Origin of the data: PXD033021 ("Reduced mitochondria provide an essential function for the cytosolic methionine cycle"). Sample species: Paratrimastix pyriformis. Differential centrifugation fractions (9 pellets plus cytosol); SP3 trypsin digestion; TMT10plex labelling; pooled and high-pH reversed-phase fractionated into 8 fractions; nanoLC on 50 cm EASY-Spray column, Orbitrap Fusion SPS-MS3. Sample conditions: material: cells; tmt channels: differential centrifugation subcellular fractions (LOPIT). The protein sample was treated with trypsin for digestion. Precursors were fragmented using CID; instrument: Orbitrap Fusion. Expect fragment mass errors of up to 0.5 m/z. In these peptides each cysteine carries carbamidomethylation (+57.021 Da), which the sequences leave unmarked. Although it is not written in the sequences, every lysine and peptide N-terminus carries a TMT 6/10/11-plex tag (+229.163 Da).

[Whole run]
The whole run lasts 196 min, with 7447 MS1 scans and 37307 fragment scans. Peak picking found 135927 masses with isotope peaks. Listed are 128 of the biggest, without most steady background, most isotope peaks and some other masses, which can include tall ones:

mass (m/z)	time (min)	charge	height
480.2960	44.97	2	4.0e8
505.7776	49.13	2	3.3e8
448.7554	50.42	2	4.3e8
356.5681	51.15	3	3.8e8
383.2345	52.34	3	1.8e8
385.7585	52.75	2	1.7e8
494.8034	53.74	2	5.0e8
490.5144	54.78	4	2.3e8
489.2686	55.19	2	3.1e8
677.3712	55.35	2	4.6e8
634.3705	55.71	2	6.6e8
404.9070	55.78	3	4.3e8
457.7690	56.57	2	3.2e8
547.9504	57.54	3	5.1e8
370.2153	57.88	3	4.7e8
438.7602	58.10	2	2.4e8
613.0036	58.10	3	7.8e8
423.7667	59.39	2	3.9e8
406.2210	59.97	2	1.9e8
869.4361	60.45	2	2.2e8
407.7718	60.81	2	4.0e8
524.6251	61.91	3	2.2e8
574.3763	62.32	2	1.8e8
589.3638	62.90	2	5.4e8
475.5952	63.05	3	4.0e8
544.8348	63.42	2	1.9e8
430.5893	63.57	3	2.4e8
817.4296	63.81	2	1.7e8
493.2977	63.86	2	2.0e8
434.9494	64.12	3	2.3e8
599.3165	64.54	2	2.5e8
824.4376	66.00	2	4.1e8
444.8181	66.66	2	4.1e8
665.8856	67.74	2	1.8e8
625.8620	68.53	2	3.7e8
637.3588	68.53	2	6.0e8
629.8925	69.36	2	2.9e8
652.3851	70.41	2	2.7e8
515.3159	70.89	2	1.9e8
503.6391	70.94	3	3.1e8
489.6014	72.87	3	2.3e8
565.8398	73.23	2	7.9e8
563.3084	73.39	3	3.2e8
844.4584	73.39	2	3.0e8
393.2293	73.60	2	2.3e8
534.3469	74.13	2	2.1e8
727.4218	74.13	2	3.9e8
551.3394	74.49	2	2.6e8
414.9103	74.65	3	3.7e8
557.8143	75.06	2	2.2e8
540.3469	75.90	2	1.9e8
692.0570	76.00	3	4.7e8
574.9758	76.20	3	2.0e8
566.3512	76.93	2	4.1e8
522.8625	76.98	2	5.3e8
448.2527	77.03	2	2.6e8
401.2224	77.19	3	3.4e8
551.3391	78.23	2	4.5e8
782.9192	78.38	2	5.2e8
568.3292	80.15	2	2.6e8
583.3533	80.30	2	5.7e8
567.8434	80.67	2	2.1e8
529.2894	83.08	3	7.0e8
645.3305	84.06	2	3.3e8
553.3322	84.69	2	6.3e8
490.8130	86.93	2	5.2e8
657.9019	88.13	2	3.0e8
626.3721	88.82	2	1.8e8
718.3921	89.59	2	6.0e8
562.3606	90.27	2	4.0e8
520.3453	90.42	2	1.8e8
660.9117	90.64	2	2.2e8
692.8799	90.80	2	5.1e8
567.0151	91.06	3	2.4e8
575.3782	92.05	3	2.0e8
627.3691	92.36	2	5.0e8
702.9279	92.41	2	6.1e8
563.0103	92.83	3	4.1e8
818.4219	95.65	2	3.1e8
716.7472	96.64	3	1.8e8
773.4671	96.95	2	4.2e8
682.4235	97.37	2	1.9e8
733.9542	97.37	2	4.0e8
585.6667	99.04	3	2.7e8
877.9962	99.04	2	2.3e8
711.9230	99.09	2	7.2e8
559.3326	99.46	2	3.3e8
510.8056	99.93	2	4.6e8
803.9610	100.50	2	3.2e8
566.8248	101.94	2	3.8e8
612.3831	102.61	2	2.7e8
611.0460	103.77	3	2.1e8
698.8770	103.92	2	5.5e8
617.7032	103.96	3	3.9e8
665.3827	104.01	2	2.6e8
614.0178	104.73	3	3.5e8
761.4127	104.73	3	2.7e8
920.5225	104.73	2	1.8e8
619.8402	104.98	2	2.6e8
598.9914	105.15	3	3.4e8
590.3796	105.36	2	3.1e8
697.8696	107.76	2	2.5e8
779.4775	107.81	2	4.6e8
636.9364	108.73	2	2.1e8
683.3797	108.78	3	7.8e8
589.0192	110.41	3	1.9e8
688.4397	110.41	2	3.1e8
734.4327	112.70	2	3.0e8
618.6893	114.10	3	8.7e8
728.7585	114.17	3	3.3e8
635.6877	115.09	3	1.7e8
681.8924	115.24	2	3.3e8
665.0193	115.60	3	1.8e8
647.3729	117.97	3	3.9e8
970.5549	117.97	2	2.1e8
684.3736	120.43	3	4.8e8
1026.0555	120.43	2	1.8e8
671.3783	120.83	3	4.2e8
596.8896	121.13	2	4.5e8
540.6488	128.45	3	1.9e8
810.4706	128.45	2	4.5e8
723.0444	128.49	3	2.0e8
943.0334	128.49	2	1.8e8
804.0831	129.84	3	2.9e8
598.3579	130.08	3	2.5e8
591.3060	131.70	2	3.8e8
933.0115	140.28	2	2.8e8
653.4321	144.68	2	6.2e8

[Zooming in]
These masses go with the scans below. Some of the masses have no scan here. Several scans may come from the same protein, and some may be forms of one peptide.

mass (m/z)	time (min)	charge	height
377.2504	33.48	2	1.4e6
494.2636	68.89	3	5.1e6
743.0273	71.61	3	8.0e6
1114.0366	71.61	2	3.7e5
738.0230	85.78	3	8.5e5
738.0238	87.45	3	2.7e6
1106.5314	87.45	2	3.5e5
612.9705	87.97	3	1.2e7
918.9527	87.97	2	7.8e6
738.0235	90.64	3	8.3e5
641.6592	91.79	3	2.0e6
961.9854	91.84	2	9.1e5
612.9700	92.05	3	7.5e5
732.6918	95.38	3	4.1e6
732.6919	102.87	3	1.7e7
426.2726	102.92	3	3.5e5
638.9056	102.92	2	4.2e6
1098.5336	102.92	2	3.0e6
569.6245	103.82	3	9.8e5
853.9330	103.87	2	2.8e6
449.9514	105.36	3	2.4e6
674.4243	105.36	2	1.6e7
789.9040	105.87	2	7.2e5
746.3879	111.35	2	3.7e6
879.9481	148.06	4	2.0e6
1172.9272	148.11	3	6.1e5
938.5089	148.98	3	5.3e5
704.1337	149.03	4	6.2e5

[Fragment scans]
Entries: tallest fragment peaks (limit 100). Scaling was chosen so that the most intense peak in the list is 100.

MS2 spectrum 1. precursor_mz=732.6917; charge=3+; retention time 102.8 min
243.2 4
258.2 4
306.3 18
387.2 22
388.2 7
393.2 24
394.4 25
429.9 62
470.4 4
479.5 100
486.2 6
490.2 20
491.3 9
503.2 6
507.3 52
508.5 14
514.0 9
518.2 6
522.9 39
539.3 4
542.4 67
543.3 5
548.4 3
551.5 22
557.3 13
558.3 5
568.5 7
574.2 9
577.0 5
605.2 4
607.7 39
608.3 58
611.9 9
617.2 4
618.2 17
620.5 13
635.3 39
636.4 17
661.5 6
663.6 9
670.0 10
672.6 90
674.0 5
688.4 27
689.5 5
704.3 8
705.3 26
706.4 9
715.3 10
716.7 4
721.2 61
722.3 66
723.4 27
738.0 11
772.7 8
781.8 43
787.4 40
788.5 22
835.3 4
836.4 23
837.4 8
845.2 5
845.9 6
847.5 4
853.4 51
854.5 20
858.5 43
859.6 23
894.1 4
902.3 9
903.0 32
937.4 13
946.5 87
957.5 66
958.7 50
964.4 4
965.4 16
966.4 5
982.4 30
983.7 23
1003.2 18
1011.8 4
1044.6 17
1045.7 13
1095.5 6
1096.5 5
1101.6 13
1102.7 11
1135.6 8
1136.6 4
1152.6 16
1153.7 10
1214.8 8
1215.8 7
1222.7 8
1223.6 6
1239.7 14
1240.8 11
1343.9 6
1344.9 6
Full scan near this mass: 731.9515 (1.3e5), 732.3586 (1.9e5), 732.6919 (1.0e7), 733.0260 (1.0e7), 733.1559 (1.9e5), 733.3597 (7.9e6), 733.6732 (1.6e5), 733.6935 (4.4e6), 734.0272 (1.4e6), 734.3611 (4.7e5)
Peak assignments:
306.3 → y2+ +MR
393.2 → y3+ +S
507.3 → y4+ +N
635.3 → y5+ +Q
722.3 → y6+ +S
853.4 → y7+ +M
982.4 → y8+ +E
1095.5 → y9+ +L
548.4 → y9++
1152.6 → y10+ +G
577.0 → y10++
620.5 → y11++ +S
670.0 → y12++ +V
847.5 → y17++
503.2 → b3+ +ASN[Deamidated]
574.2 → b4+ +A
688.4 → b6+ +GG
787.4 → b7+ +V
394.4 → b7++
858.5 → b8+ +A
429.9 → b8++
957.5 → b9+ +V
479.5 → b9++
1044.6 → b10+ +S
522.9 → b10++
1101.6 → b11+ +G
551.5 → b11++
1214.8 → b12+ +L
608.3 → b12++
672.6 → b13++ +E
738.0 → b14++ +M
781.8 → b15++ +S
902.3 → b17++ +QN
490.2 → y4-NH3+
617.2 → y5-H2O+
618.2 → y5-NH3+
704.3 → y6-H2O+
835.3 → y7-H2O+
964.4 → y8-H2O+
965.4 → y8-NH3+
486.2 → b3-NH3+
557.3 → b4-NH3+
542.4 → b11-H2O++
663.6 → b13-H2O++
705.3 → y13++ or y6-NH3+
836.4 → b16-H2O++ or y7-NH3+
558.3 → b4-NH3+ 13C
636.4 → y5+ 13C
689.5 → b6+ 13C
723.4 → y6+ 13C
788.5 → b7+ 13C
854.5 → y7+ 13C
859.6 → b8+ 13C
958.7 → b9+ 13C
966.4 → y8-NH3+ 13C
1045.7 → b10+ 13C
1096.5 → y9+ 13C
1102.7 → b11+ 13C
1153.7 → y10+ 13C
1215.8 → b12+ 13C
Call: ASN[Deamidated]AGGVAVSGLEMSQNSMR
Confidence: 95%
Other possibilities: none found
Protein: Glutamate dehydrogenase (PAPYR_6291, A0ABQ8UHX7)

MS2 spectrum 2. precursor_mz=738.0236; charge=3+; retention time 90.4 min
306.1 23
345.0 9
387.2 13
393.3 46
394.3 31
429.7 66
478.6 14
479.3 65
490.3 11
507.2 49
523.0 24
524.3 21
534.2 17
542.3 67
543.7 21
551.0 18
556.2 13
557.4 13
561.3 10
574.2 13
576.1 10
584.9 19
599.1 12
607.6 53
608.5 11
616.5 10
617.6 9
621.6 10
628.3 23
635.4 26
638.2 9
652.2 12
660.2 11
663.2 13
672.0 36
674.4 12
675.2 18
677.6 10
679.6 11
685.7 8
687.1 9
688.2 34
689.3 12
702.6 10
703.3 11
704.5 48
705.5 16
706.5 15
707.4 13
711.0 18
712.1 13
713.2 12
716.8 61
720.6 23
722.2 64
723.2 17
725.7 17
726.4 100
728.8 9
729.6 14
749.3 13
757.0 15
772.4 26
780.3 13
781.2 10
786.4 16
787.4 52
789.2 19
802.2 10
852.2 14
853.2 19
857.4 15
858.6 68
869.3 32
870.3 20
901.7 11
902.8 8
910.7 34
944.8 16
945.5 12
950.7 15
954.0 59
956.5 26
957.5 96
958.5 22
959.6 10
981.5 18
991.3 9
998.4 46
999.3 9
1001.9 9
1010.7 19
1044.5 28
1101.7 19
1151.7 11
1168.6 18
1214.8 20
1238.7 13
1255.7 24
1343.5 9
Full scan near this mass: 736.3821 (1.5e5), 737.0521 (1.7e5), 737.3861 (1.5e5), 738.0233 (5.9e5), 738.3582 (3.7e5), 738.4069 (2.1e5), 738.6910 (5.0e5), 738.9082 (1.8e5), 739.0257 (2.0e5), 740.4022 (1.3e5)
Relative to scan 1, this peptide measures about 16.00 Da heavier. Shared peaks include that scan's b9+, b10+, b10++, y2+, y3+, y4+, y5+ and y6+. Moved by the same mass, divided by the ion's charge: that scan's b17++ to 910.7, y7+ to 869.3, y8+ to 998.4, y10+ to 1168.6, y10++ to 584.9.
Peak assignments:
306.1 → y2+ +MR
393.3 → y3+ +S
507.2 → y4+ +N
635.4 → y5+ +Q
722.2 → y6+ +S
869.3 → y7+ +M[Oxidation]
998.4 → y8+ +E
1168.6 → y10+ +GL
584.9 → y10++
1255.7 → y11+ +S
628.3 → y11++
956.5 → y19++
574.2 → b4+
688.2 → b6+ +GG
787.4 → b7+ +V
858.6 → b8+ +A
957.5 → b9+ +V
1044.5 → b10+ +S
523.0 → b10++
607.6 → b12++ +GL
910.7 → b17++
954.0 → b18++ +S
542.3 → b11-H2O++
556.2 → b4-H2O+ or y9++
689.3 → b6+ 13C
723.2 → y6+ 13C
870.3 → y7+ 13C
958.5 → b9+ 13C
999.3 → y8+ 13C
Call: ASN[Deamidated]AGGVAVSGLEM[Oxidation]SQNSMR
Confidence: 95%
Other possibilities: none found
Protein: Glutamate dehydrogenase (PAPYR_6291, A0ABQ8UHX7)

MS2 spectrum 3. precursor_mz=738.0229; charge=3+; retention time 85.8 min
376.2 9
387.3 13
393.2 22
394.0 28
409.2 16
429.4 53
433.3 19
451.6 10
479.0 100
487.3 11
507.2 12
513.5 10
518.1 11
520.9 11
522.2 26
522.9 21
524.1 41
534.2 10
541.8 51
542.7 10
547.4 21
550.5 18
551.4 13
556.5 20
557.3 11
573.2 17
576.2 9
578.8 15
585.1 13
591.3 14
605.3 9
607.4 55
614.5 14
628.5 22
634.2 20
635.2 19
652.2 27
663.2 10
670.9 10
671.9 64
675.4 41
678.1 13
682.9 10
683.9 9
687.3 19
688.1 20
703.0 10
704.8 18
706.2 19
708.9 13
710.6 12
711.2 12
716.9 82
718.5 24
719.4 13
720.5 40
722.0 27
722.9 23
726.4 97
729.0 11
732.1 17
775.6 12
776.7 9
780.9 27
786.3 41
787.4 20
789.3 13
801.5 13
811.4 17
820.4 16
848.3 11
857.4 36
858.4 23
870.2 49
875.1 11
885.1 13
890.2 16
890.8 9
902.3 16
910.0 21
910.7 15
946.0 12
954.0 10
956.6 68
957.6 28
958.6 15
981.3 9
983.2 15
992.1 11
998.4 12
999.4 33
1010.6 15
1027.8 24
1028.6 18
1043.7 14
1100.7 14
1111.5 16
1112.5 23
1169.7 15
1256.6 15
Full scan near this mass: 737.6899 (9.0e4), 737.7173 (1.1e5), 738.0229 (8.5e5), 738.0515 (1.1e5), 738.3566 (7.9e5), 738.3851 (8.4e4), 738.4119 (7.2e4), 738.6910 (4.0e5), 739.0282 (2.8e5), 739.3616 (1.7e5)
Peak assignments:
409.2 → y3+ +SM[Oxidation]R
524.1 → y4+ +N[Deamidated]
652.2 → y5+ +Q
870.2 → y7+ +MS
999.4 → y8+ +E
1112.5 → y9+ +L
1256.6 → y11+ +SG
820.4 → y16++
573.2 → b4+
687.3 → b6+ +GG
786.3 → b7+ +V
857.4 → b8+ +A
429.4 → b8++
1043.7 → b10+ +VS
607.4 → b12++ +GL
671.9 → b13++ +E
780.9 → b15++ +MS
946.0 → b18++ +QN[Deamidated]S
541.8 → b11-H2O++
956.6 → y19++ or b9+
787.4 → b7+ 13C
858.4 → b8+ 13C
Call: ASNAGGVAVSGLEMSQN[Deamidated]SM[Oxidation]R
Confidence: 85%
Other possibilities: ASNAGGVAVSGLEMSQ[Deamidated]NSM[Oxidation]R, 10%
Protein: Glutamate dehydrogenase (PAPYR_6291, A0ABQ8UHX7)

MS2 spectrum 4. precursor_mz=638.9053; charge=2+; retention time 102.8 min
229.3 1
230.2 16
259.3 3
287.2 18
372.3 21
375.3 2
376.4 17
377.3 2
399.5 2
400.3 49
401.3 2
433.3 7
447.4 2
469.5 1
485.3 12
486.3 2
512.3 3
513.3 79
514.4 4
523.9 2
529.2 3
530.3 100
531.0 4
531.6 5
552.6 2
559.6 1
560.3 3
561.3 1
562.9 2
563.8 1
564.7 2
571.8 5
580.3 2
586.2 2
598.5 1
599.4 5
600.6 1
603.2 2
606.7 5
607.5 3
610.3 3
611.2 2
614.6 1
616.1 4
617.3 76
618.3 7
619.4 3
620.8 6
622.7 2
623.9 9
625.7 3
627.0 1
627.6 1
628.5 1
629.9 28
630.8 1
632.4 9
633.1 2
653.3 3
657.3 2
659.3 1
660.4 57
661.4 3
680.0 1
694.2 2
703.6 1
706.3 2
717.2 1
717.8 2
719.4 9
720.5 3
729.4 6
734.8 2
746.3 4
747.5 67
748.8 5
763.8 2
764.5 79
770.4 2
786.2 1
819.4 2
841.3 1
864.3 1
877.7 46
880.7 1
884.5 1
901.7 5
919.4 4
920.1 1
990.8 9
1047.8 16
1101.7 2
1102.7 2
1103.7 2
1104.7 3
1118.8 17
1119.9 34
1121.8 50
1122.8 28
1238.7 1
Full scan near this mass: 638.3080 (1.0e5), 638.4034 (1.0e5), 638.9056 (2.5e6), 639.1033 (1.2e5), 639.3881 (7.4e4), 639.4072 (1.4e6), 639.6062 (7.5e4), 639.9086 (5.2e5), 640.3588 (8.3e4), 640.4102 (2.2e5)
Peak assignments:
376.4 → y1+ +K
433.3 → y2+ +G
530.3 → y3+ +P
617.3 → y4+ +S
764.5 → y5+ +F
877.7 → y6+ +L
990.8 → y7+ +L
287.2 → b1+ +G
400.3 → b2+ +L
513.3 → b3+ +L
660.4 → b4+ +F
747.5 → b5+ +S
901.7 → b7+ +PG
512.3 → y3-H2O+
599.4 → y4-H2O+
746.3 → y5-H2O+
729.4 → b5-H2O+
259.3 → a1+
372.3 → a2+
485.3 → a3+
632.4 → a4+
719.4 → a5+
629.9 → prec-H2O++
377.3 → y1+ 13C
401.3 → b2+ 13C
514.4 → b3+ 13C
600.6 → y4-H2O+ 13C
618.3 → y4+ 13C
661.4 → b4+ 13C
Call: GLLFSPGK
Confidence: 99%
Other possibilities: none found
Protein: Glutamate dehydrogenase (PAPYR_6291, A0ABQ8UHX7)

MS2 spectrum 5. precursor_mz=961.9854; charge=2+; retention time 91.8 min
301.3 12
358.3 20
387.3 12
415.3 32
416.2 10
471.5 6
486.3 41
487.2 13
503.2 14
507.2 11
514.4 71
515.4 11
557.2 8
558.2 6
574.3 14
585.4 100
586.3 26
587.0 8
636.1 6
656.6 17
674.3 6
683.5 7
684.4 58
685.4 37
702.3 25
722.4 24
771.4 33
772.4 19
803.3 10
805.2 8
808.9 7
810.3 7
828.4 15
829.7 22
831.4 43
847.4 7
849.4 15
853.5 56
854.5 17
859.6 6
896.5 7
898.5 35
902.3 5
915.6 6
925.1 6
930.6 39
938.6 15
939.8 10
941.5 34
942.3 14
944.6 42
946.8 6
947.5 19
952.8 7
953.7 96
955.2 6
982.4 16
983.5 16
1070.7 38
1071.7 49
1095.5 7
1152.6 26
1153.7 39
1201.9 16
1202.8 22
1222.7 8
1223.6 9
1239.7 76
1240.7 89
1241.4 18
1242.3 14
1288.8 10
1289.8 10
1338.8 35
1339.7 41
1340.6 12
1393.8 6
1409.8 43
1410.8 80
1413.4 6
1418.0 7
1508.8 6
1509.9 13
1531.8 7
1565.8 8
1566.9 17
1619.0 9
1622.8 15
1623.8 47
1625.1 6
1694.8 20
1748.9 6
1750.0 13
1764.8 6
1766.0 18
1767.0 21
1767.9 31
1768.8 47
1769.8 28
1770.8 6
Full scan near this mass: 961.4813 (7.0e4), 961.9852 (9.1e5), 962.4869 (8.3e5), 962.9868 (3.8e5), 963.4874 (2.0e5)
Relative to scan 1, the neutral mass is about 273.10 Da lighter. Recurring here: that scan's y4+, y6+, y7+, y8+, y9+ and y10+. Moved by the same mass: that scan's b4+ to 301.3 (b1+ here), b6+ to 415.3 (b3+ here), b7+ to 514.4 (b4+ here), b8+ to 585.4 (b5+ here), b9+ to 684.4 (b6+ here).
Peak assignments:
507.2 → y4+
722.4 → y6+ +SQ
853.5 → y7+ +M
982.4 → y8+ +E
1095.5 → y9+ +L
1152.6 → y10+ +G
1239.7 → y11+ +S
1338.8 → y12+ +V
1409.8 → y13+ +A
1508.8 → y14+ +V
1565.8 → y15+ +G
1622.8 → y16+ +G
301.3 → b1+ +A
358.3 → b2+ +G
415.3 → b3+ +G
514.4 → b4+ +V
585.4 → b5+ +A
684.4 → b6+ +V
771.4 → b7+ +S
828.4 → b8+ +G
941.5 → b9+ +L
1070.7 → b10+ +E
1201.9 → b11+ +M
1288.8 → b12+ +S
1748.9 → b16+
1222.7 → y11-NH3+
387.3 → a3+
656.6 → a6+
416.2 → b3+ 13C
515.4 → b4+ 13C
586.3 → b5+ 13C
772.4 → b7+ 13C
854.5 → y7+ 13C
942.3 → b9+ 13C
1289.8 → b12+ 13C
Call: AGGVAVSGLEMSQNSMR
Confidence: 99%
Other possibilities: none found
Protein: Glutamate dehydrogenase (PAPYR_6291, A0ABQ8UHX7)

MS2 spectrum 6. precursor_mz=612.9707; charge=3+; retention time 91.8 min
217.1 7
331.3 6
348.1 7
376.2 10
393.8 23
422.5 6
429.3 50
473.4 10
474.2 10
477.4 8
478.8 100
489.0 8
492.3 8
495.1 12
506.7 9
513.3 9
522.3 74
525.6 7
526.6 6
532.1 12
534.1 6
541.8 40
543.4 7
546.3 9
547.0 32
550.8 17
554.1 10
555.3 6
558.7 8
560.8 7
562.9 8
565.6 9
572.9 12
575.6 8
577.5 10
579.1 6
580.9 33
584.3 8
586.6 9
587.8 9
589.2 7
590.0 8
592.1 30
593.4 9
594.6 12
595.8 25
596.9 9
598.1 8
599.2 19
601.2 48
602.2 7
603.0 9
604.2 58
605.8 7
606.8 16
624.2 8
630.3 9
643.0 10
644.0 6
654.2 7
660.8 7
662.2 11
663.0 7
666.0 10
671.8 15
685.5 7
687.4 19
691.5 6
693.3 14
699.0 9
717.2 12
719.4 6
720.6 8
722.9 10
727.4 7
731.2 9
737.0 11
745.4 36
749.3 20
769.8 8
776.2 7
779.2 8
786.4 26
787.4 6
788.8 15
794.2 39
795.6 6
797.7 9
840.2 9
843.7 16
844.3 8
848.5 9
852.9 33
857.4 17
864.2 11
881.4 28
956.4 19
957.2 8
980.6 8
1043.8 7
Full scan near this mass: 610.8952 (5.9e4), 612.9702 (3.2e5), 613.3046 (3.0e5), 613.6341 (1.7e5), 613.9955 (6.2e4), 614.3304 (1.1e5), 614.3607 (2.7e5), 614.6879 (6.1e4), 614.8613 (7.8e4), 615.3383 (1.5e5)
Against scan 3, this peptide measures about 375.16 Da lighter. Shared peaks include scan 3's b6+, b7+, b8+, b8++ and b13++. Shifted by that mass: that scan's y7+ to 495.1 (y4+ here), y8+ to 624.2 (y5+ here), y11+ to 881.4 (y8+ here).
Peak assignments:
348.1 → y3+ +SQN
495.1 → y4+ +M[Oxidation]
624.2 → y5+ +E
794.2 → y7+ +GL
881.4 → y8+ +S
630.3 → b5+
687.4 → b6+ +G
786.4 → b7+ +V
857.4 → b8+ +A
429.3 → b8++
956.4 → b9+ +V
478.8 → b9++
522.3 → b10++ +S
550.8 → b11++ +G
671.8 → b13++ +LE
745.4 → b14++ +M[Oxidation]
788.8 → b15++ +S
852.9 → b16++ +Q
776.2 → y7-H2O+
513.3 → b10-H2O++
541.8 → b11-H2O++
474.2 → a3+
787.4 → b7+ 13C
Call: ASNAGGVAVSGLEM[Oxidation]SQN
Confidence: 99%
Other possibilities: none found
Protein: Glutamate dehydrogenase (PAPYR_6291, A0ABQ8UHX7)

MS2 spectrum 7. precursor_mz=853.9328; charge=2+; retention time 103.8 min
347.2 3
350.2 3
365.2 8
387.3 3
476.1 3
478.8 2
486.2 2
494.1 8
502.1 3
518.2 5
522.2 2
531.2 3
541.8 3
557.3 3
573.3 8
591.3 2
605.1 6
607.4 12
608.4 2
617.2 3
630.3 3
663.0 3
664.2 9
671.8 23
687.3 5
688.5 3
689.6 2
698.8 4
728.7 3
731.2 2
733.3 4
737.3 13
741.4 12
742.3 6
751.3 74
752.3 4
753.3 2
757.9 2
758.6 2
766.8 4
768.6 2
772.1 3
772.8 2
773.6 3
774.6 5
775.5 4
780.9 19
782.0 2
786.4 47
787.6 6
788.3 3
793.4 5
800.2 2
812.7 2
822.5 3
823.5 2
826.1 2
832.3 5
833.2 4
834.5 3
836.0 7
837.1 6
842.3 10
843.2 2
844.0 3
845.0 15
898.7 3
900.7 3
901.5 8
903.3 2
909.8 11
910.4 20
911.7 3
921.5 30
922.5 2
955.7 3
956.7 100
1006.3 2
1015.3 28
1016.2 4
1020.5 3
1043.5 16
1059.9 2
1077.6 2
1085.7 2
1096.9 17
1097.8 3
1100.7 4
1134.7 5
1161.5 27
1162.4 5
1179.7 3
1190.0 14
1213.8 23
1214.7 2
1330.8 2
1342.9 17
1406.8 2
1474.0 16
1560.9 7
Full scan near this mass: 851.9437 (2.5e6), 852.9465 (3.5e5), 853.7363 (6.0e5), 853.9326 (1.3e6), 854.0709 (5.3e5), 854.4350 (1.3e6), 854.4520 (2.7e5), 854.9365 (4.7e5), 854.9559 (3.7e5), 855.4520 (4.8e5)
Against scan 6, the neutral mass is about 130.04 Da lighter. The peaks in common include scan 6's b5+, b6+, b7+ and b9+. Shifted by that mass: that scan's y4+ to 365.2 (y3+ here), y5+ to 494.1 (y4+ here), y7+ to 664.2 (y6+ here), y8+ to 751.3 (y7+ here).
Peak assignments:
365.2 → y3+ +MSQ
494.1 → y4+ +E
607.4 → y5+ +L
664.2 → y6+ +G
751.3 → y7+ +S
921.5 → y9+ +AV
1020.5 → y10+ +V
1134.7 → y12+ +GG
573.3 → b4+
630.3 → b5+ +G
687.3 → b6+ +G
786.4 → b7+ +V
956.7 → b9+ +AV
1043.5 → b10+ +S
1100.7 → b11+ +G
1213.8 → b12+ +L
1342.9 → b13+ +E
1474.0 → b14+ +M
1560.9 → b15+ +S
347.2 → y3-H2O+
476.1 → y4-H2O+
733.3 → y7-H2O+
845.0 → prec-H2O++
608.4 → y5+ 13C
752.3 → y7+ 13C
787.6 → b7+ 13C
922.5 → y9+ 13C
1214.7 → b12+ 13C
Call: ASNAGGVAVSGLEMSQ
Confidence: 99%
Other possibilities: none found
Protein: Glutamate dehydrogenase (PAPYR_6291, A0ABQ8UHX7)

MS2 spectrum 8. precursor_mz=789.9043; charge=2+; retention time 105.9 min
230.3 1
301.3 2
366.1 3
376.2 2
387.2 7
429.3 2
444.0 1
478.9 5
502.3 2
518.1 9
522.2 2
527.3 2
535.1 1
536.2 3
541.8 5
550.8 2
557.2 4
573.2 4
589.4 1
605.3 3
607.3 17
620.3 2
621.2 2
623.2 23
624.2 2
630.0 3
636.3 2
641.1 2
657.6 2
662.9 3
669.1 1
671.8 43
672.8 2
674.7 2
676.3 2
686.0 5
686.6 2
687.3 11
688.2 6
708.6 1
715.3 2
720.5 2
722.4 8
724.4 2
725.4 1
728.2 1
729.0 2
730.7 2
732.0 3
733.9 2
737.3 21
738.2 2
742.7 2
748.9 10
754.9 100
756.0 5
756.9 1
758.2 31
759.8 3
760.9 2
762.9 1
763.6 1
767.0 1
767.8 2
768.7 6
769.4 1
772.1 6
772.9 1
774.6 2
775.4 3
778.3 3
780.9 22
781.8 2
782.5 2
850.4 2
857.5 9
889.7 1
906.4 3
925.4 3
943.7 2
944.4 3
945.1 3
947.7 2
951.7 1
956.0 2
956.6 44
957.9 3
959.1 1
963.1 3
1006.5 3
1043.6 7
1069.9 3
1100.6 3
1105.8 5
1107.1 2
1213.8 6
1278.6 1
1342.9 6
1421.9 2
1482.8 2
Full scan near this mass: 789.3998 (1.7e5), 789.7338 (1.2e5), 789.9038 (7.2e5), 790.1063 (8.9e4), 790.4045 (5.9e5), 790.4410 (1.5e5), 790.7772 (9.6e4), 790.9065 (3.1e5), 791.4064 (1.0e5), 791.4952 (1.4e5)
Relative to scan 7, this peptide measures about 128.06 Da lighter. Shared peaks include scan 7's b4+, b6+, b9+, b10+, b11+, b12+ and b13+. Shifted by that mass: scan 7's y4+ to 366.1 (y3+ here), y6+ to 536.2 (y5+ here), y7+ to 623.2 (y6+ here), y12+ to 1006.5 (y11+ here).
Peak assignments:
366.1 → y3+ +EMS
536.2 → y5+ +GL
623.2 → y6+ +S
722.4 → y7+ +V
1006.5 → y11+
573.2 → b4+
687.3 → b6+ +GG
857.5 → b8+ +VA
956.6 → b9+ +V
1043.6 → b10+ +S
1100.6 → b11+ +G
1213.8 → b12+ +L
1342.9 → b13+ +E
518.1 → y5-H2O+
605.3 → y6-H2O+
775.4 → y8-H2O+
768.7 → b7-H2O+
780.9 → prec-H2O++
624.2 → y6+ 13C
688.2 → b6+ 13C
Call: ASNAGGVAVSGLEMS
Confidence: 99%
Other possibilities: none found
Protein: Glutamate dehydrogenase (PAPYR_6291, A0ABQ8UHX7)

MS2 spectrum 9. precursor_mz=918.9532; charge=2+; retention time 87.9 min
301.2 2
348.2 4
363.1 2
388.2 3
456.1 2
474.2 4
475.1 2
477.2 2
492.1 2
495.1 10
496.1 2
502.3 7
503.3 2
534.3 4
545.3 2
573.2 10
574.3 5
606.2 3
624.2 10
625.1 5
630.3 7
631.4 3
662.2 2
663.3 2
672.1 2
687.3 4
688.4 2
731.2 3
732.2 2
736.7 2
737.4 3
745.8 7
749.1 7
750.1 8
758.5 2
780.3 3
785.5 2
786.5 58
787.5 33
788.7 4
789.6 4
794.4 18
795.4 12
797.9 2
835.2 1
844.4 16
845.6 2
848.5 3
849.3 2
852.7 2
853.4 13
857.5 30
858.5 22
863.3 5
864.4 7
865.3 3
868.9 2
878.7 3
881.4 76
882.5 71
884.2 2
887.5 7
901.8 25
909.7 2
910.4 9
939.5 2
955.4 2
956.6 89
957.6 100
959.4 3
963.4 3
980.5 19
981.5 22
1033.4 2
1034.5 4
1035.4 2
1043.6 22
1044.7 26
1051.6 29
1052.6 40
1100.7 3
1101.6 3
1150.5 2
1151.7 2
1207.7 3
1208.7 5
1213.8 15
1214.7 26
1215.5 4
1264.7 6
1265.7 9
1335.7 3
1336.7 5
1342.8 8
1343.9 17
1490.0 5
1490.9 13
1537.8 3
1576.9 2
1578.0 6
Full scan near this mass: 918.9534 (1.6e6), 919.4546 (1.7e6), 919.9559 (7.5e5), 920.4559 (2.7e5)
Same neutral mass as scan 6, at another charge, but 4 min earlier. Recurring here: that scan's b7+, b8+, b9+, y3+, y4+, y5+, y7+ and y8+.
Peak assignments:
348.2 → y3+ +SQN
495.1 → y4+ +M[Oxidation]
624.2 → y5+ +E
737.4 → y6+ +L
794.4 → y7+ +G
881.4 → y8+ +S
980.5 → y9+ +V
1051.6 → y10+ +A
1207.7 → y12+ +GV
1264.7 → y13+ +G
1335.7 → y14+ +A
301.2 → b1+ +A
388.2 → b2+ +S
502.3 → b3+ +N
573.2 → b4+ +A
630.3 → b5+ +G
687.3 → b6+ +G
786.5 → b7+ +V
857.5 → b8+ +A
956.6 → b9+ +V
1043.6 → b10+ +S
1100.7 → b11+ +G
1213.8 → b12+ +L
1342.8 → b13+ +E
477.2 → y4-H2O+
606.2 → y5-H2O+
864.4 → y8-NH3+
963.4 → y9-NH3+
1034.5 → y10-NH3+
939.5 → b9-NH3+
545.3 → a4+
758.5 → a7+
496.1 → y4+ 13C
503.3 → b3+ 13C
574.3 → b4+ 13C
625.1 → y5+ 13C
631.4 → b5+ 13C
688.4 → b6+ 13C
787.5 → b7+ 13C
865.3 → y8-NH3+ 13C
1035.4 → y10-NH3+ 13C
Call: ASNAGGVAVSGLEM[Oxidation]SQN
Confidence: 99%
Other possibilities: none found
Protein: Glutamate dehydrogenase (PAPYR_6291, A0ABQ8UHX7)

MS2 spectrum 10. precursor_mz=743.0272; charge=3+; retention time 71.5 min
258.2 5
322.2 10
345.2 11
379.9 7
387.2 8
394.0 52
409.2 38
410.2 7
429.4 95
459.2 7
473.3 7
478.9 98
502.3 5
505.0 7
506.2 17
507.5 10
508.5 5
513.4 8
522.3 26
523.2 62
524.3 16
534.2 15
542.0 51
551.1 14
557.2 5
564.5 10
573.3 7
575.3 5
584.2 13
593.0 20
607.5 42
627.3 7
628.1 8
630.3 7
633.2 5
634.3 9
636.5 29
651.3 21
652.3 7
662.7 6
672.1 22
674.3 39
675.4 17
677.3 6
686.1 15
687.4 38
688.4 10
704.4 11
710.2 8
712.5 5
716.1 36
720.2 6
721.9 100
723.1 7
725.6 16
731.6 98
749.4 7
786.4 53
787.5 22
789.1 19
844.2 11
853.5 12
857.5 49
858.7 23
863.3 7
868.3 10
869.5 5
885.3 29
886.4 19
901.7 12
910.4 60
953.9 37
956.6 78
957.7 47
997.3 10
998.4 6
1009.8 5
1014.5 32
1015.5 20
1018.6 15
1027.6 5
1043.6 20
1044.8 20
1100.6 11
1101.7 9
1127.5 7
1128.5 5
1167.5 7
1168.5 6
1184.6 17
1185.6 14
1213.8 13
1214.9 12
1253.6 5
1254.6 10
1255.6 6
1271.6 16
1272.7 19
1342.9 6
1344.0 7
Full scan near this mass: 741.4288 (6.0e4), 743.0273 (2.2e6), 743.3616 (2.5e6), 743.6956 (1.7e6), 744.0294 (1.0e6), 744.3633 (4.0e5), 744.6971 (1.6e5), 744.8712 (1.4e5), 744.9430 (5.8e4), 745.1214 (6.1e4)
Compared with scan 2, the neutral mass is about 15.01 Da heavier. The peaks in common include that scan's b12++, b17++ and b18++.
Peak assignments:
322.2 → y2+ +M[Oxidation]R
409.2 → y3+ +S
523.2 → y4+ +N
651.3 → y5+ +Q
885.3 → y7+ +M[Oxidation]S
1014.5 → y8+ +E
1127.5 → y9+ +L
564.5 → y9++
1184.6 → y10+ +G
593.0 → y10++
1271.6 → y11+ +S
636.5 → y11++
686.1 → y12++ +V
863.3 → y17++
502.3 → b3+ +ASN
573.3 → b4+ +A
630.3 → b5+ +G
687.4 → b6+ +G
786.4 → b7+ +V
857.5 → b8+ +A
429.4 → b8++
956.6 → b9+ +V
478.9 → b9++
1043.6 → b10+ +S
522.3 → b10++
1100.6 → b11+ +G
551.1 → b11++
1213.8 → b12+ +L
607.5 → b12++
1342.9 → b13+ +E
672.1 → b13++
789.1 → b15++ +M[Oxidation]S
910.4 → b17++ +QN
953.9 → b18++ +S
506.2 → y4-NH3+
633.2 → y5-H2O+
634.3 → y5-NH3+
720.2 → y6-H2O+
997.3 → y8-NH3+
1167.5 → y10-NH3+
627.3 → y11-H2O++
513.4 → b10-H2O++
542.0 → b11-H2O++
410.2 → y3+ 13C
524.3 → y4+ 13C
652.3 → y5+ 13C
688.4 → b6+ 13C
787.5 → b7+ 13C
858.7 → b8+ 13C
886.4 → y7+ 13C
957.7 → b9+ 13C
998.4 → y8-NH3+ 13C
1015.5 → y8+ 13C
1101.7 → b11+ 13C
1128.5 → y9+ 13C
1168.5 → y10-NH3+ 13C
1185.6 → y10+ 13C
1214.9 → b12+ 13C
Call: ASNAGGVAVSGLEM[Oxidation]SQNSM[Oxidation]R
Confidence: 99%
Other possibilities: none found
Protein: Glutamate dehydrogenase (PAPYR_6291, A0ABQ8UHX7)

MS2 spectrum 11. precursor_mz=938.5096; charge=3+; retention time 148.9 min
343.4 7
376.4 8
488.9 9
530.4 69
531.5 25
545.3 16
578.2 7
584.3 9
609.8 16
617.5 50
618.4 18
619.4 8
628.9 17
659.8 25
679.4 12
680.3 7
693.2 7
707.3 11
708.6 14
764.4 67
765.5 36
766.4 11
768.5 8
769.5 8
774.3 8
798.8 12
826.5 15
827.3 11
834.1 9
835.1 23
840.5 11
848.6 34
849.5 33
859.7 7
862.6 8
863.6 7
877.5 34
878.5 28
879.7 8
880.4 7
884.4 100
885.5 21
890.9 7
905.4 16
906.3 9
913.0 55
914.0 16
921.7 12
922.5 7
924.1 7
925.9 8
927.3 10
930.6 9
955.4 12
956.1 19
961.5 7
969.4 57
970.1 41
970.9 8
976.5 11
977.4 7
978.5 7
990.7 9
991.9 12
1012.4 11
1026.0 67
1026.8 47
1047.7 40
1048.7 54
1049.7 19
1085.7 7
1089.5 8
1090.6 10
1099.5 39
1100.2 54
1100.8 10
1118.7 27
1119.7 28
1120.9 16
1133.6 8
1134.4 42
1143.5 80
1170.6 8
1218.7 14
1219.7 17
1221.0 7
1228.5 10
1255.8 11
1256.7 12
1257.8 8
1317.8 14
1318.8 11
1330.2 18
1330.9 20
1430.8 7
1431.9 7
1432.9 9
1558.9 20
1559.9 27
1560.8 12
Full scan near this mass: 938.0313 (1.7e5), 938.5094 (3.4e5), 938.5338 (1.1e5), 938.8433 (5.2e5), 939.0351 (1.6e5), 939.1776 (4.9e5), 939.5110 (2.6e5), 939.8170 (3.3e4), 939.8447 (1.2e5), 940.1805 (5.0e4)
Compared with scan 4, this peptide measures about 1536.71 Da heavier. The peaks in common include that scan's y1+, y3+, y4+, y5+, y6+ and y7+.
Peak assignments:
376.4 → y1+ +K
530.4 → y3+ +PG
617.5 → y4+ +S
764.4 → y5+ +F
877.5 → y6+ +L
990.7 → y7+ +L
1047.7 → y8+ +G
1118.7 → y9+ +A
1255.8 → y10+ +H
798.8 → y13++ +VLQ
955.4 → y16++ +AIE
578.2 → b3+ +MGC
679.4 → b4+ +T
905.4 → b6+ +PE
976.5 → b7+ +A
1089.5 → b8+ +I
1317.8 → b10+ +EV
1430.8 → b11+ +L
1558.9 → b12+ +Q
848.6 → b13++ +H
884.4 → b14++ +A
969.4 → b16++ +GL
1026.0 → b17++ +L
1099.5 → b18++ +F
1219.7 → b21++ +SPG
1133.6 → b19-H2O++
531.5 → y3+ 13C
618.4 → y4+ 13C
765.5 → y5+ 13C
906.3 → b6+ 13C
977.4 → b7+ 13C
1318.8 → b10+ 13C
1431.9 → b11+ 13C
Call: MGCTPEAIEVLQHAGLLFSPGK
Confidence: 99%
Other possibilities: none found
Protein: Glutamate dehydrogenase (PAPYR_6291, A0ABQ8UHX7)

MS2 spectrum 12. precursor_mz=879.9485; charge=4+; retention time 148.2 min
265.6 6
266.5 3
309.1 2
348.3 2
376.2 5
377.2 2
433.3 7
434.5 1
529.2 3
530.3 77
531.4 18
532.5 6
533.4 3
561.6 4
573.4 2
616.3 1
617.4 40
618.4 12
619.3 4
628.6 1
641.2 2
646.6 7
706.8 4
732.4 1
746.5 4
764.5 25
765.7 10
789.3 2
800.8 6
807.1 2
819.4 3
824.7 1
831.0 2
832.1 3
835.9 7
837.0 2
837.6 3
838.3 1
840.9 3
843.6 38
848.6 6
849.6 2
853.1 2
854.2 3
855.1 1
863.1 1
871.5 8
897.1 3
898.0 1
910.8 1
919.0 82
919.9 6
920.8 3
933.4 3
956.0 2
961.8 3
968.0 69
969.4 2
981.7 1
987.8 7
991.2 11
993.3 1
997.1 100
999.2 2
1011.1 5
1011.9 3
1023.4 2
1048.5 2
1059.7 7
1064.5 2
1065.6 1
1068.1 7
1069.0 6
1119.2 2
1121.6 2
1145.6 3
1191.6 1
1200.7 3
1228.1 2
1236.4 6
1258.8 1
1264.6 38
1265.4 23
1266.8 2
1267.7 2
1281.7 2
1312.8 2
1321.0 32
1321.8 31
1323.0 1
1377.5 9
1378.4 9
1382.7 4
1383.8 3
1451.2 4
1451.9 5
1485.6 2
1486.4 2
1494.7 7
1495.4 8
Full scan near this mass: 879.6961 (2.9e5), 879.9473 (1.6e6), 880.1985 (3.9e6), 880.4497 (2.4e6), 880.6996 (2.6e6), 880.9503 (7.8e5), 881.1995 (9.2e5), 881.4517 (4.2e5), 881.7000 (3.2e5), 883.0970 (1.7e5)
Compared with scan 11, the neutral mass is about 703.26 Da heavier. Shared peaks include that scan's y1+, y3+, y4+ and y5+. Shifted by that mass, divided by the ion's charge: scan 11's b4+ to 1382.7 (b11+ here), b16++ to 1321.0 (b23++ here), b17++ to 1377.5 (b24++ here).
Peak assignments:
376.2 → y1+ +K
433.3 → y2+ +G
530.3 → y3+ +P
617.4 → y4+ +S
764.5 → y5+ +F
991.2 → y26+++
819.4 → b6+
933.4 → b7+ +N
1064.5 → b8+ +M
1382.7 → b11+ +GCT
897.1 → b15++
1321.0 → b23++
1377.5 → b24++ +L
1264.6 → b22++ or b10-NH3+
377.2 → y1+ 13C
434.5 → y2+ 13C
531.4 → y3+ 13C
618.4 → y4+ 13C
1065.6 → b8+ 13C
Call: CVGEGSNMGCTPEAIEVLQHAGLLFSPGK
Confidence: 99%
Other possibilities: none found
Protein: Glutamate dehydrogenase (PAPYR_6291, A0ABQ8UHX7)

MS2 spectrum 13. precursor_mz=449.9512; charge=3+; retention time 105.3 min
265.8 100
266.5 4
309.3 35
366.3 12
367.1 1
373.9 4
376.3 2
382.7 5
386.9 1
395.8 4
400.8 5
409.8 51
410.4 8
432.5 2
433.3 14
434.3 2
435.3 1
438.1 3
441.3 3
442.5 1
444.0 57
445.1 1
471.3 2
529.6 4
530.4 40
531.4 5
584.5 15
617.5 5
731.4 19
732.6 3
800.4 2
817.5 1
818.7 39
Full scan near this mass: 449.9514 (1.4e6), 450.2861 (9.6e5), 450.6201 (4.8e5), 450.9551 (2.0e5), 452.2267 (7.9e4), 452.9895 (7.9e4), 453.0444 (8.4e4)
Relative to scan 4, this peptide measures about 71.04 Da heavier. The peaks in common include scan 4's y1+, y2+, y3+ and y4+. Moved by the same mass: scan 4's b2+ to 471.3 (b3+ here), b3+ to 584.5 (b4+ here), b4+ to 731.4 (b5+ here), b5+ to 818.7 (b6+ here).
Peak assignments:
376.3 → y1+ +K
433.3 → y2+ +G
530.4 → y3+ +P
265.8 → y3++
617.5 → y4+ +S
309.3 → y4++
382.7 → y5++ +F
471.3 → b3+ +AGL
584.5 → b4+ +L
731.4 → b5+ +F
366.3 → b5++
818.7 → b6+ +S
409.8 → b6++
373.9 → y5-H2O++
400.8 → b6-H2O++
444.0 → prec-H2O+++
434.3 → y2+ 13C
531.4 → y3+ 13C
732.6 → b5+ 13C
Call: AGLLFSPGK
Confidence: 99%
Other possibilities: none found
Protein: Glutamate dehydrogenase (PAPYR_6291, A0ABQ8UHX7)

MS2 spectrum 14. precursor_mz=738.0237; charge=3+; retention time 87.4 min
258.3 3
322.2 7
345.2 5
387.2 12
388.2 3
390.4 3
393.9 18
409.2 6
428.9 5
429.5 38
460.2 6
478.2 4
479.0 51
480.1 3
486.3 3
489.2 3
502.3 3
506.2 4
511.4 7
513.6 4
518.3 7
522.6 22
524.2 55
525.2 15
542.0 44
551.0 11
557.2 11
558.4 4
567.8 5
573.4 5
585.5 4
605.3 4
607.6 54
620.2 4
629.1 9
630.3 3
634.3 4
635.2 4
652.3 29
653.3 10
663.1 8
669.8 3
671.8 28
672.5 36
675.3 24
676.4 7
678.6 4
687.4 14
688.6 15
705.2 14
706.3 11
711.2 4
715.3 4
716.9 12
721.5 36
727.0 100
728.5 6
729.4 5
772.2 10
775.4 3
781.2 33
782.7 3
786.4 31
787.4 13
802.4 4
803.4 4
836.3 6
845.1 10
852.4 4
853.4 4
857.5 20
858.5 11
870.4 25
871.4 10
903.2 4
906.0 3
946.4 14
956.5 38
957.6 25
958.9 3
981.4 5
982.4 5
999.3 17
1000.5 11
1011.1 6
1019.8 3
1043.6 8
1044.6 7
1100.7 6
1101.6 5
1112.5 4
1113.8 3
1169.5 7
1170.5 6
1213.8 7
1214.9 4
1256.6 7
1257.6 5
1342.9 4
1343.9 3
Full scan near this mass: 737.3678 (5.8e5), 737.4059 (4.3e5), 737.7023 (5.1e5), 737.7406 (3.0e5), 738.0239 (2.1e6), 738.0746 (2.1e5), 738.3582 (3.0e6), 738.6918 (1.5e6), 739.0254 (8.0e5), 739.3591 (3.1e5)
The same precursor as scan 3, but 2 min later. The peaks in common include scan 3's b18++, y3+, y4+, y5+, y7+, y8+, y9+ and y11+.
Peak assignments:
322.2 → y2+ +M[Oxidation]R
409.2 → y3+ +S
524.2 → y4+ +N[Deamidated]
652.3 → y5+ +Q
870.4 → y7+ +MS
999.3 → y8+ +E
1112.5 → y9+ +L
1169.5 → y10+ +G
1256.6 → y11+ +S
629.1 → y11++
502.3 → b3+ +ASN
573.4 → b4+ +A
687.4 → b6+ +GG
786.4 → b7+ +V
393.9 → b7++
857.5 → b8+ +A
429.5 → b8++
479.0 → b9++ +V
1043.6 → b10+ +S
522.6 → b10++
1100.7 → b11+ +G
551.0 → b11++
607.6 → b12++ +L
671.8 → b13++ +E
781.2 → b15++ +MS
845.1 → b16++ +Q
946.4 → b18++ +N[Deamidated]S
506.2 → y4-H2O+
634.3 → y5-H2O+
635.2 → y5-NH3+
852.4 → y7-H2O+
981.4 → y8-H2O+
542.0 → b11-H2O++
663.1 → b13-H2O++
772.2 → b15-H2O++
956.5 → b9+ or y19++
525.2 → y4+ 13C
653.3 → y5+ 13C
787.4 → b7+ 13C
858.5 → b8+ 13C
871.4 → y7+ 13C
1000.5 → y8+ 13C
1170.5 → y10+ 13C
1257.6 → y11+ 13C
Call: ASNAGGVAVSGLEMSQN[Deamidated]SM[Oxidation]R
Confidence: 85%
Other possibilities: ASNAGGVAVSGLEMSQ[Deamidated]NSM[Oxidation]R, 10%
Protein: Glutamate dehydrogenase (PAPYR_6291, A0ABQ8UHX7)

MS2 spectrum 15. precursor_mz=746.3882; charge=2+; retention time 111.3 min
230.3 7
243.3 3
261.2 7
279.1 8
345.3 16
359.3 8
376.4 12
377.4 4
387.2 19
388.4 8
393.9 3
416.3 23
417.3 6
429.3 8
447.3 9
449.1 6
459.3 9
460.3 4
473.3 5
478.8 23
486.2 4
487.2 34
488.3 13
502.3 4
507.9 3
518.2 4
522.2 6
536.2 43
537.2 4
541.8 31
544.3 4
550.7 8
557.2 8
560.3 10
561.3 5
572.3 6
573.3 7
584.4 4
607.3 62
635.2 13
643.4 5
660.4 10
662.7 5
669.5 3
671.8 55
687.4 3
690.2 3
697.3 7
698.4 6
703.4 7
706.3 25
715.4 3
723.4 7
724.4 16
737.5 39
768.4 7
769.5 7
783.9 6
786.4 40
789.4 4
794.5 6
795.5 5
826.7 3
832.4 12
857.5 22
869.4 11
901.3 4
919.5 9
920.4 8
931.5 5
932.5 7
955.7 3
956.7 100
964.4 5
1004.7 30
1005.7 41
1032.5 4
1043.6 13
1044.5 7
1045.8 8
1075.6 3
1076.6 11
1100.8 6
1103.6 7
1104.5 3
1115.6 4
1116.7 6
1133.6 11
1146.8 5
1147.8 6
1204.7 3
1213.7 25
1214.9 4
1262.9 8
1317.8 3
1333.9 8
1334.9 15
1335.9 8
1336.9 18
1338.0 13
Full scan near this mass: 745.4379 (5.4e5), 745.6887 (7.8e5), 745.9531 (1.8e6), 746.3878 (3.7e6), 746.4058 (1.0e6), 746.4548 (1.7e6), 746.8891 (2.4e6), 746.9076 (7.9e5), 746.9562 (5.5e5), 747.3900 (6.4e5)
Against scan 8, the neutral mass is about 87.03 Da lighter. Shared peaks include scan 8's b4+, b6+, b8+, b9+, b10+ and b12+. Shifted by that mass: scan 8's y3+ to 279.1 (y2+ here), y5+ to 449.1 (y4+ here), y6+ to 536.2 (y5+ here), y7+ to 635.2 (y6+ here), y11+ to 919.5 (y10+ here).
Peak assignments:
279.1 → y2+ +EM
449.1 → y4+ +GL
536.2 → y5+ +S
635.2 → y6+ +V
706.3 → y7+ +A
919.5 → y10+ +GGV
502.3 → b3+ +ASN
573.3 → b4+ +A
687.4 → b6+ +GG
786.4 → b7+ +V
857.5 → b8+ +A
956.7 → b9+ +V
1043.6 → b10+ +S
1213.7 → b12+ +GL
518.2 → y5-H2O+
901.3 → y10-H2O+
669.5 → b6-H2O+
768.4 → b7-H2O+
737.5 → prec-H2O++
537.2 → y5+ 13C
1044.5 → b10+ 13C
1214.9 → b12+ 13C
Call: ASNAGGVAVSGLEM
Confidence: 99%
Other possibilities: none found
Protein: Glutamate dehydrogenase (PAPYR_6291, A0ABQ8UHX7)

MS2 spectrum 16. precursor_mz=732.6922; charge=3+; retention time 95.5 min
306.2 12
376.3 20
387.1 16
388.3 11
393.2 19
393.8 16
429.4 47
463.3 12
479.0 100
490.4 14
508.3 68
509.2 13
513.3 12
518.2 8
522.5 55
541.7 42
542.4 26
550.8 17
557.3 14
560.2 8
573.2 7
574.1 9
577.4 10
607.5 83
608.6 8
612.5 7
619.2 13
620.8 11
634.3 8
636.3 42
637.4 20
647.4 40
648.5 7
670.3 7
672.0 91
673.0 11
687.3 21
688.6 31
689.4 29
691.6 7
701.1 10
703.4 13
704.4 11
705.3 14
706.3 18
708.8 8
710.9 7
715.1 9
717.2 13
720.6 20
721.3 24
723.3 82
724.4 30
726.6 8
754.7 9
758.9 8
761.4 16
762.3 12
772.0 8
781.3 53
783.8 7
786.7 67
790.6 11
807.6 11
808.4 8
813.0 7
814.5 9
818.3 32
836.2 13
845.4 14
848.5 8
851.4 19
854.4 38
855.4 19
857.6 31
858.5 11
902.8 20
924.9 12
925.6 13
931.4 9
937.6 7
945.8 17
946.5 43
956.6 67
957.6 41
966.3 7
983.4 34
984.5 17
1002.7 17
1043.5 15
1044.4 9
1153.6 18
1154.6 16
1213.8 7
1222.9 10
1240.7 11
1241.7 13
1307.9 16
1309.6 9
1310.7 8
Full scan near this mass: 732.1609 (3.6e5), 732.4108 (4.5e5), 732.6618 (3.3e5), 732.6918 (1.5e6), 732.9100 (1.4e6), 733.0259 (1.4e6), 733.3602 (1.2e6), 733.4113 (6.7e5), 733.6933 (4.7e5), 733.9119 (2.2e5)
The same precursor as scan 1, but 7 min earlier. A modification may sit on another residue here, which would move the fragments between the two sites. The peaks in common include that scan's b9++, b10++, b15++, y2+, y3+, y10++ and y11++.
Peak assignments:
306.2 → y2+ +MR
393.2 → y3+ +S
508.3 → y4+ +N[Deamidated]
636.3 → y5+ +Q
723.3 → y6+ +S
854.4 → y7+ +M
983.4 → y8+ +E
1153.6 → y10+ +GL
577.4 → y10++
1240.7 → y11+ +S
620.8 → y11++
783.8 → y15++
687.3 → b6+
857.6 → b8+ +VA
956.6 → b9+ +V
479.0 → b9++
522.5 → b10++ +S
550.8 → b11++ +G
1213.8 → b12+ +L
607.5 → b12++
672.0 → b13++ +E
781.3 → b15++ +MS
845.4 → b16++ +Q
705.3 → y6-H2O+
966.3 → y8-NH3+
513.3 → b10-H2O++
772.0 → b15-H2O++
1002.7 → b19-H2O++
706.3 → y6-NH3+ or y13++
509.2 → y4+ 13C
637.4 → y5+ 13C
724.4 → y6+ 13C
855.4 → y7+ 13C
858.5 → b8+ 13C
957.6 → b9+ 13C
984.5 → y8+ 13C
Call: ASNAGGVAVSGLEMSQN[Deamidated]SMR
Confidence: 75%
Other possibilities: ASNAGGVAVSGLEMSQ[Deamidated]NSMR, 25%
Protein: Glutamate dehydrogenase (PAPYR_6291, A0ABQ8UHX7)

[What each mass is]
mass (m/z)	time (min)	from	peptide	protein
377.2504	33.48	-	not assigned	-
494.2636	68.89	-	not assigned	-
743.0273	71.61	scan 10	ASNAGGVAVSGLEM[Oxidation]SQNSM[Oxidation]R	Glutamate dehydrogenase (A0ABQ8UHX7)
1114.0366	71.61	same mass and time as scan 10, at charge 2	ASNAGGVAVSGLEM[Oxidation]SQNSM[Oxidation]R	Glutamate dehydrogenase (A0ABQ8UHX7)
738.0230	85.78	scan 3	ASNAGGVAVSGLEMSQN[Deamidated]SM[Oxidation]R (site uncertain)	Glutamate dehydrogenase (A0ABQ8UHX7)
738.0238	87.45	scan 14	ASNAGGVAVSGLEMSQN[Deamidated]SM[Oxidation]R (site uncertain)	Glutamate dehydrogenase (A0ABQ8UHX7)
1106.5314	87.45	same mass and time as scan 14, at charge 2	ASNAGGVAVSGLEMSQN[Deamidated]SM[Oxidation]R (site uncertain)	Glutamate dehydrogenase (A0ABQ8UHX7)
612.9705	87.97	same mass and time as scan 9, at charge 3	ASNAGGVAVSGLEM[Oxidation]SQN	Glutamate dehydrogenase (A0ABQ8UHX7)
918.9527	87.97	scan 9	ASNAGGVAVSGLEM[Oxidation]SQN	Glutamate dehydrogenase (A0ABQ8UHX7)
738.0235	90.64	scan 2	ASN[Deamidated]AGGVAVSGLEM[Oxidation]SQNSMR	Glutamate dehydrogenase (A0ABQ8UHX7)
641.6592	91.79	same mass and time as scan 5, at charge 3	AGGVAVSGLEMSQNSMR	Glutamate dehydrogenase (A0ABQ8UHX7)
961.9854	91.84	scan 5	AGGVAVSGLEMSQNSMR	Glutamate dehydrogenase (A0ABQ8UHX7)
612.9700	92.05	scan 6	ASNAGGVAVSGLEM[Oxidation]SQN	Glutamate dehydrogenase (A0ABQ8UHX7)
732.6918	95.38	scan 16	ASNAGGVAVSGLEMSQN[Deamidated]SMR (site uncertain)	Glutamate dehydrogenase (A0ABQ8UHX7)
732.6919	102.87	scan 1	ASN[Deamidated]AGGVAVSGLEMSQNSMR	Glutamate dehydrogenase (A0ABQ8UHX7)
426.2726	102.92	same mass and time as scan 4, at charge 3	GLLFSPGK	Glutamate dehydrogenase (A0ABQ8UHX7)
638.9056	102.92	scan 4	GLLFSPGK	Glutamate dehydrogenase (A0ABQ8UHX7)
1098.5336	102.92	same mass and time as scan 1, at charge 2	ASN[Deamidated]AGGVAVSGLEMSQNSMR	Glutamate dehydrogenase (A0ABQ8UHX7)
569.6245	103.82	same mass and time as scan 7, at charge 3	ASNAGGVAVSGLEMSQ	Glutamate dehydrogenase (A0ABQ8UHX7)
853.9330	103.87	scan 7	ASNAGGVAVSGLEMSQ	Glutamate dehydrogenase (A0ABQ8UHX7)
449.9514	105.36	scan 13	AGLLFSPGK	Glutamate dehydrogenase (A0ABQ8UHX7)
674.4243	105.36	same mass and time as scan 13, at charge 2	AGLLFSPGK	Glutamate dehydrogenase (A0ABQ8UHX7)
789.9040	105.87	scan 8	ASNAGGVAVSGLEMS	Glutamate dehydrogenase (A0ABQ8UHX7)
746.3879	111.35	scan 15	ASNAGGVAVSGLEM	Glutamate dehydrogenase (A0ABQ8UHX7)
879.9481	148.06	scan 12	CVGEGSNMGCTPEAIEVLQHAGLLFSPGK	Glutamate dehydrogenase (A0ABQ8UHX7)
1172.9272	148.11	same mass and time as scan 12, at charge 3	CVGEGSNMGCTPEAIEVLQHAGLLFSPGK	Glutamate dehydrogenase (A0ABQ8UHX7)
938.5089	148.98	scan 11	MGCTPEAIEVLQHAGLLFSPGK	Glutamate dehydrogenase (A0ABQ8UHX7)
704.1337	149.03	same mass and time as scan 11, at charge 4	MGCTPEAIEVLQHAGLLFSPGK	Glutamate dehydrogenase (A0ABQ8UHX7)

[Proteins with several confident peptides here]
- Scans 1, 2, 3, 4, 5, 6, 7, 8, 9, 10, 11, 12, 13, 14, 15 and 16: 10 peptides of Glutamate dehydrogenase (PAPYR_6291, A0ABQ8UHX7). These scans cover residues 341-389 of its 447 residues.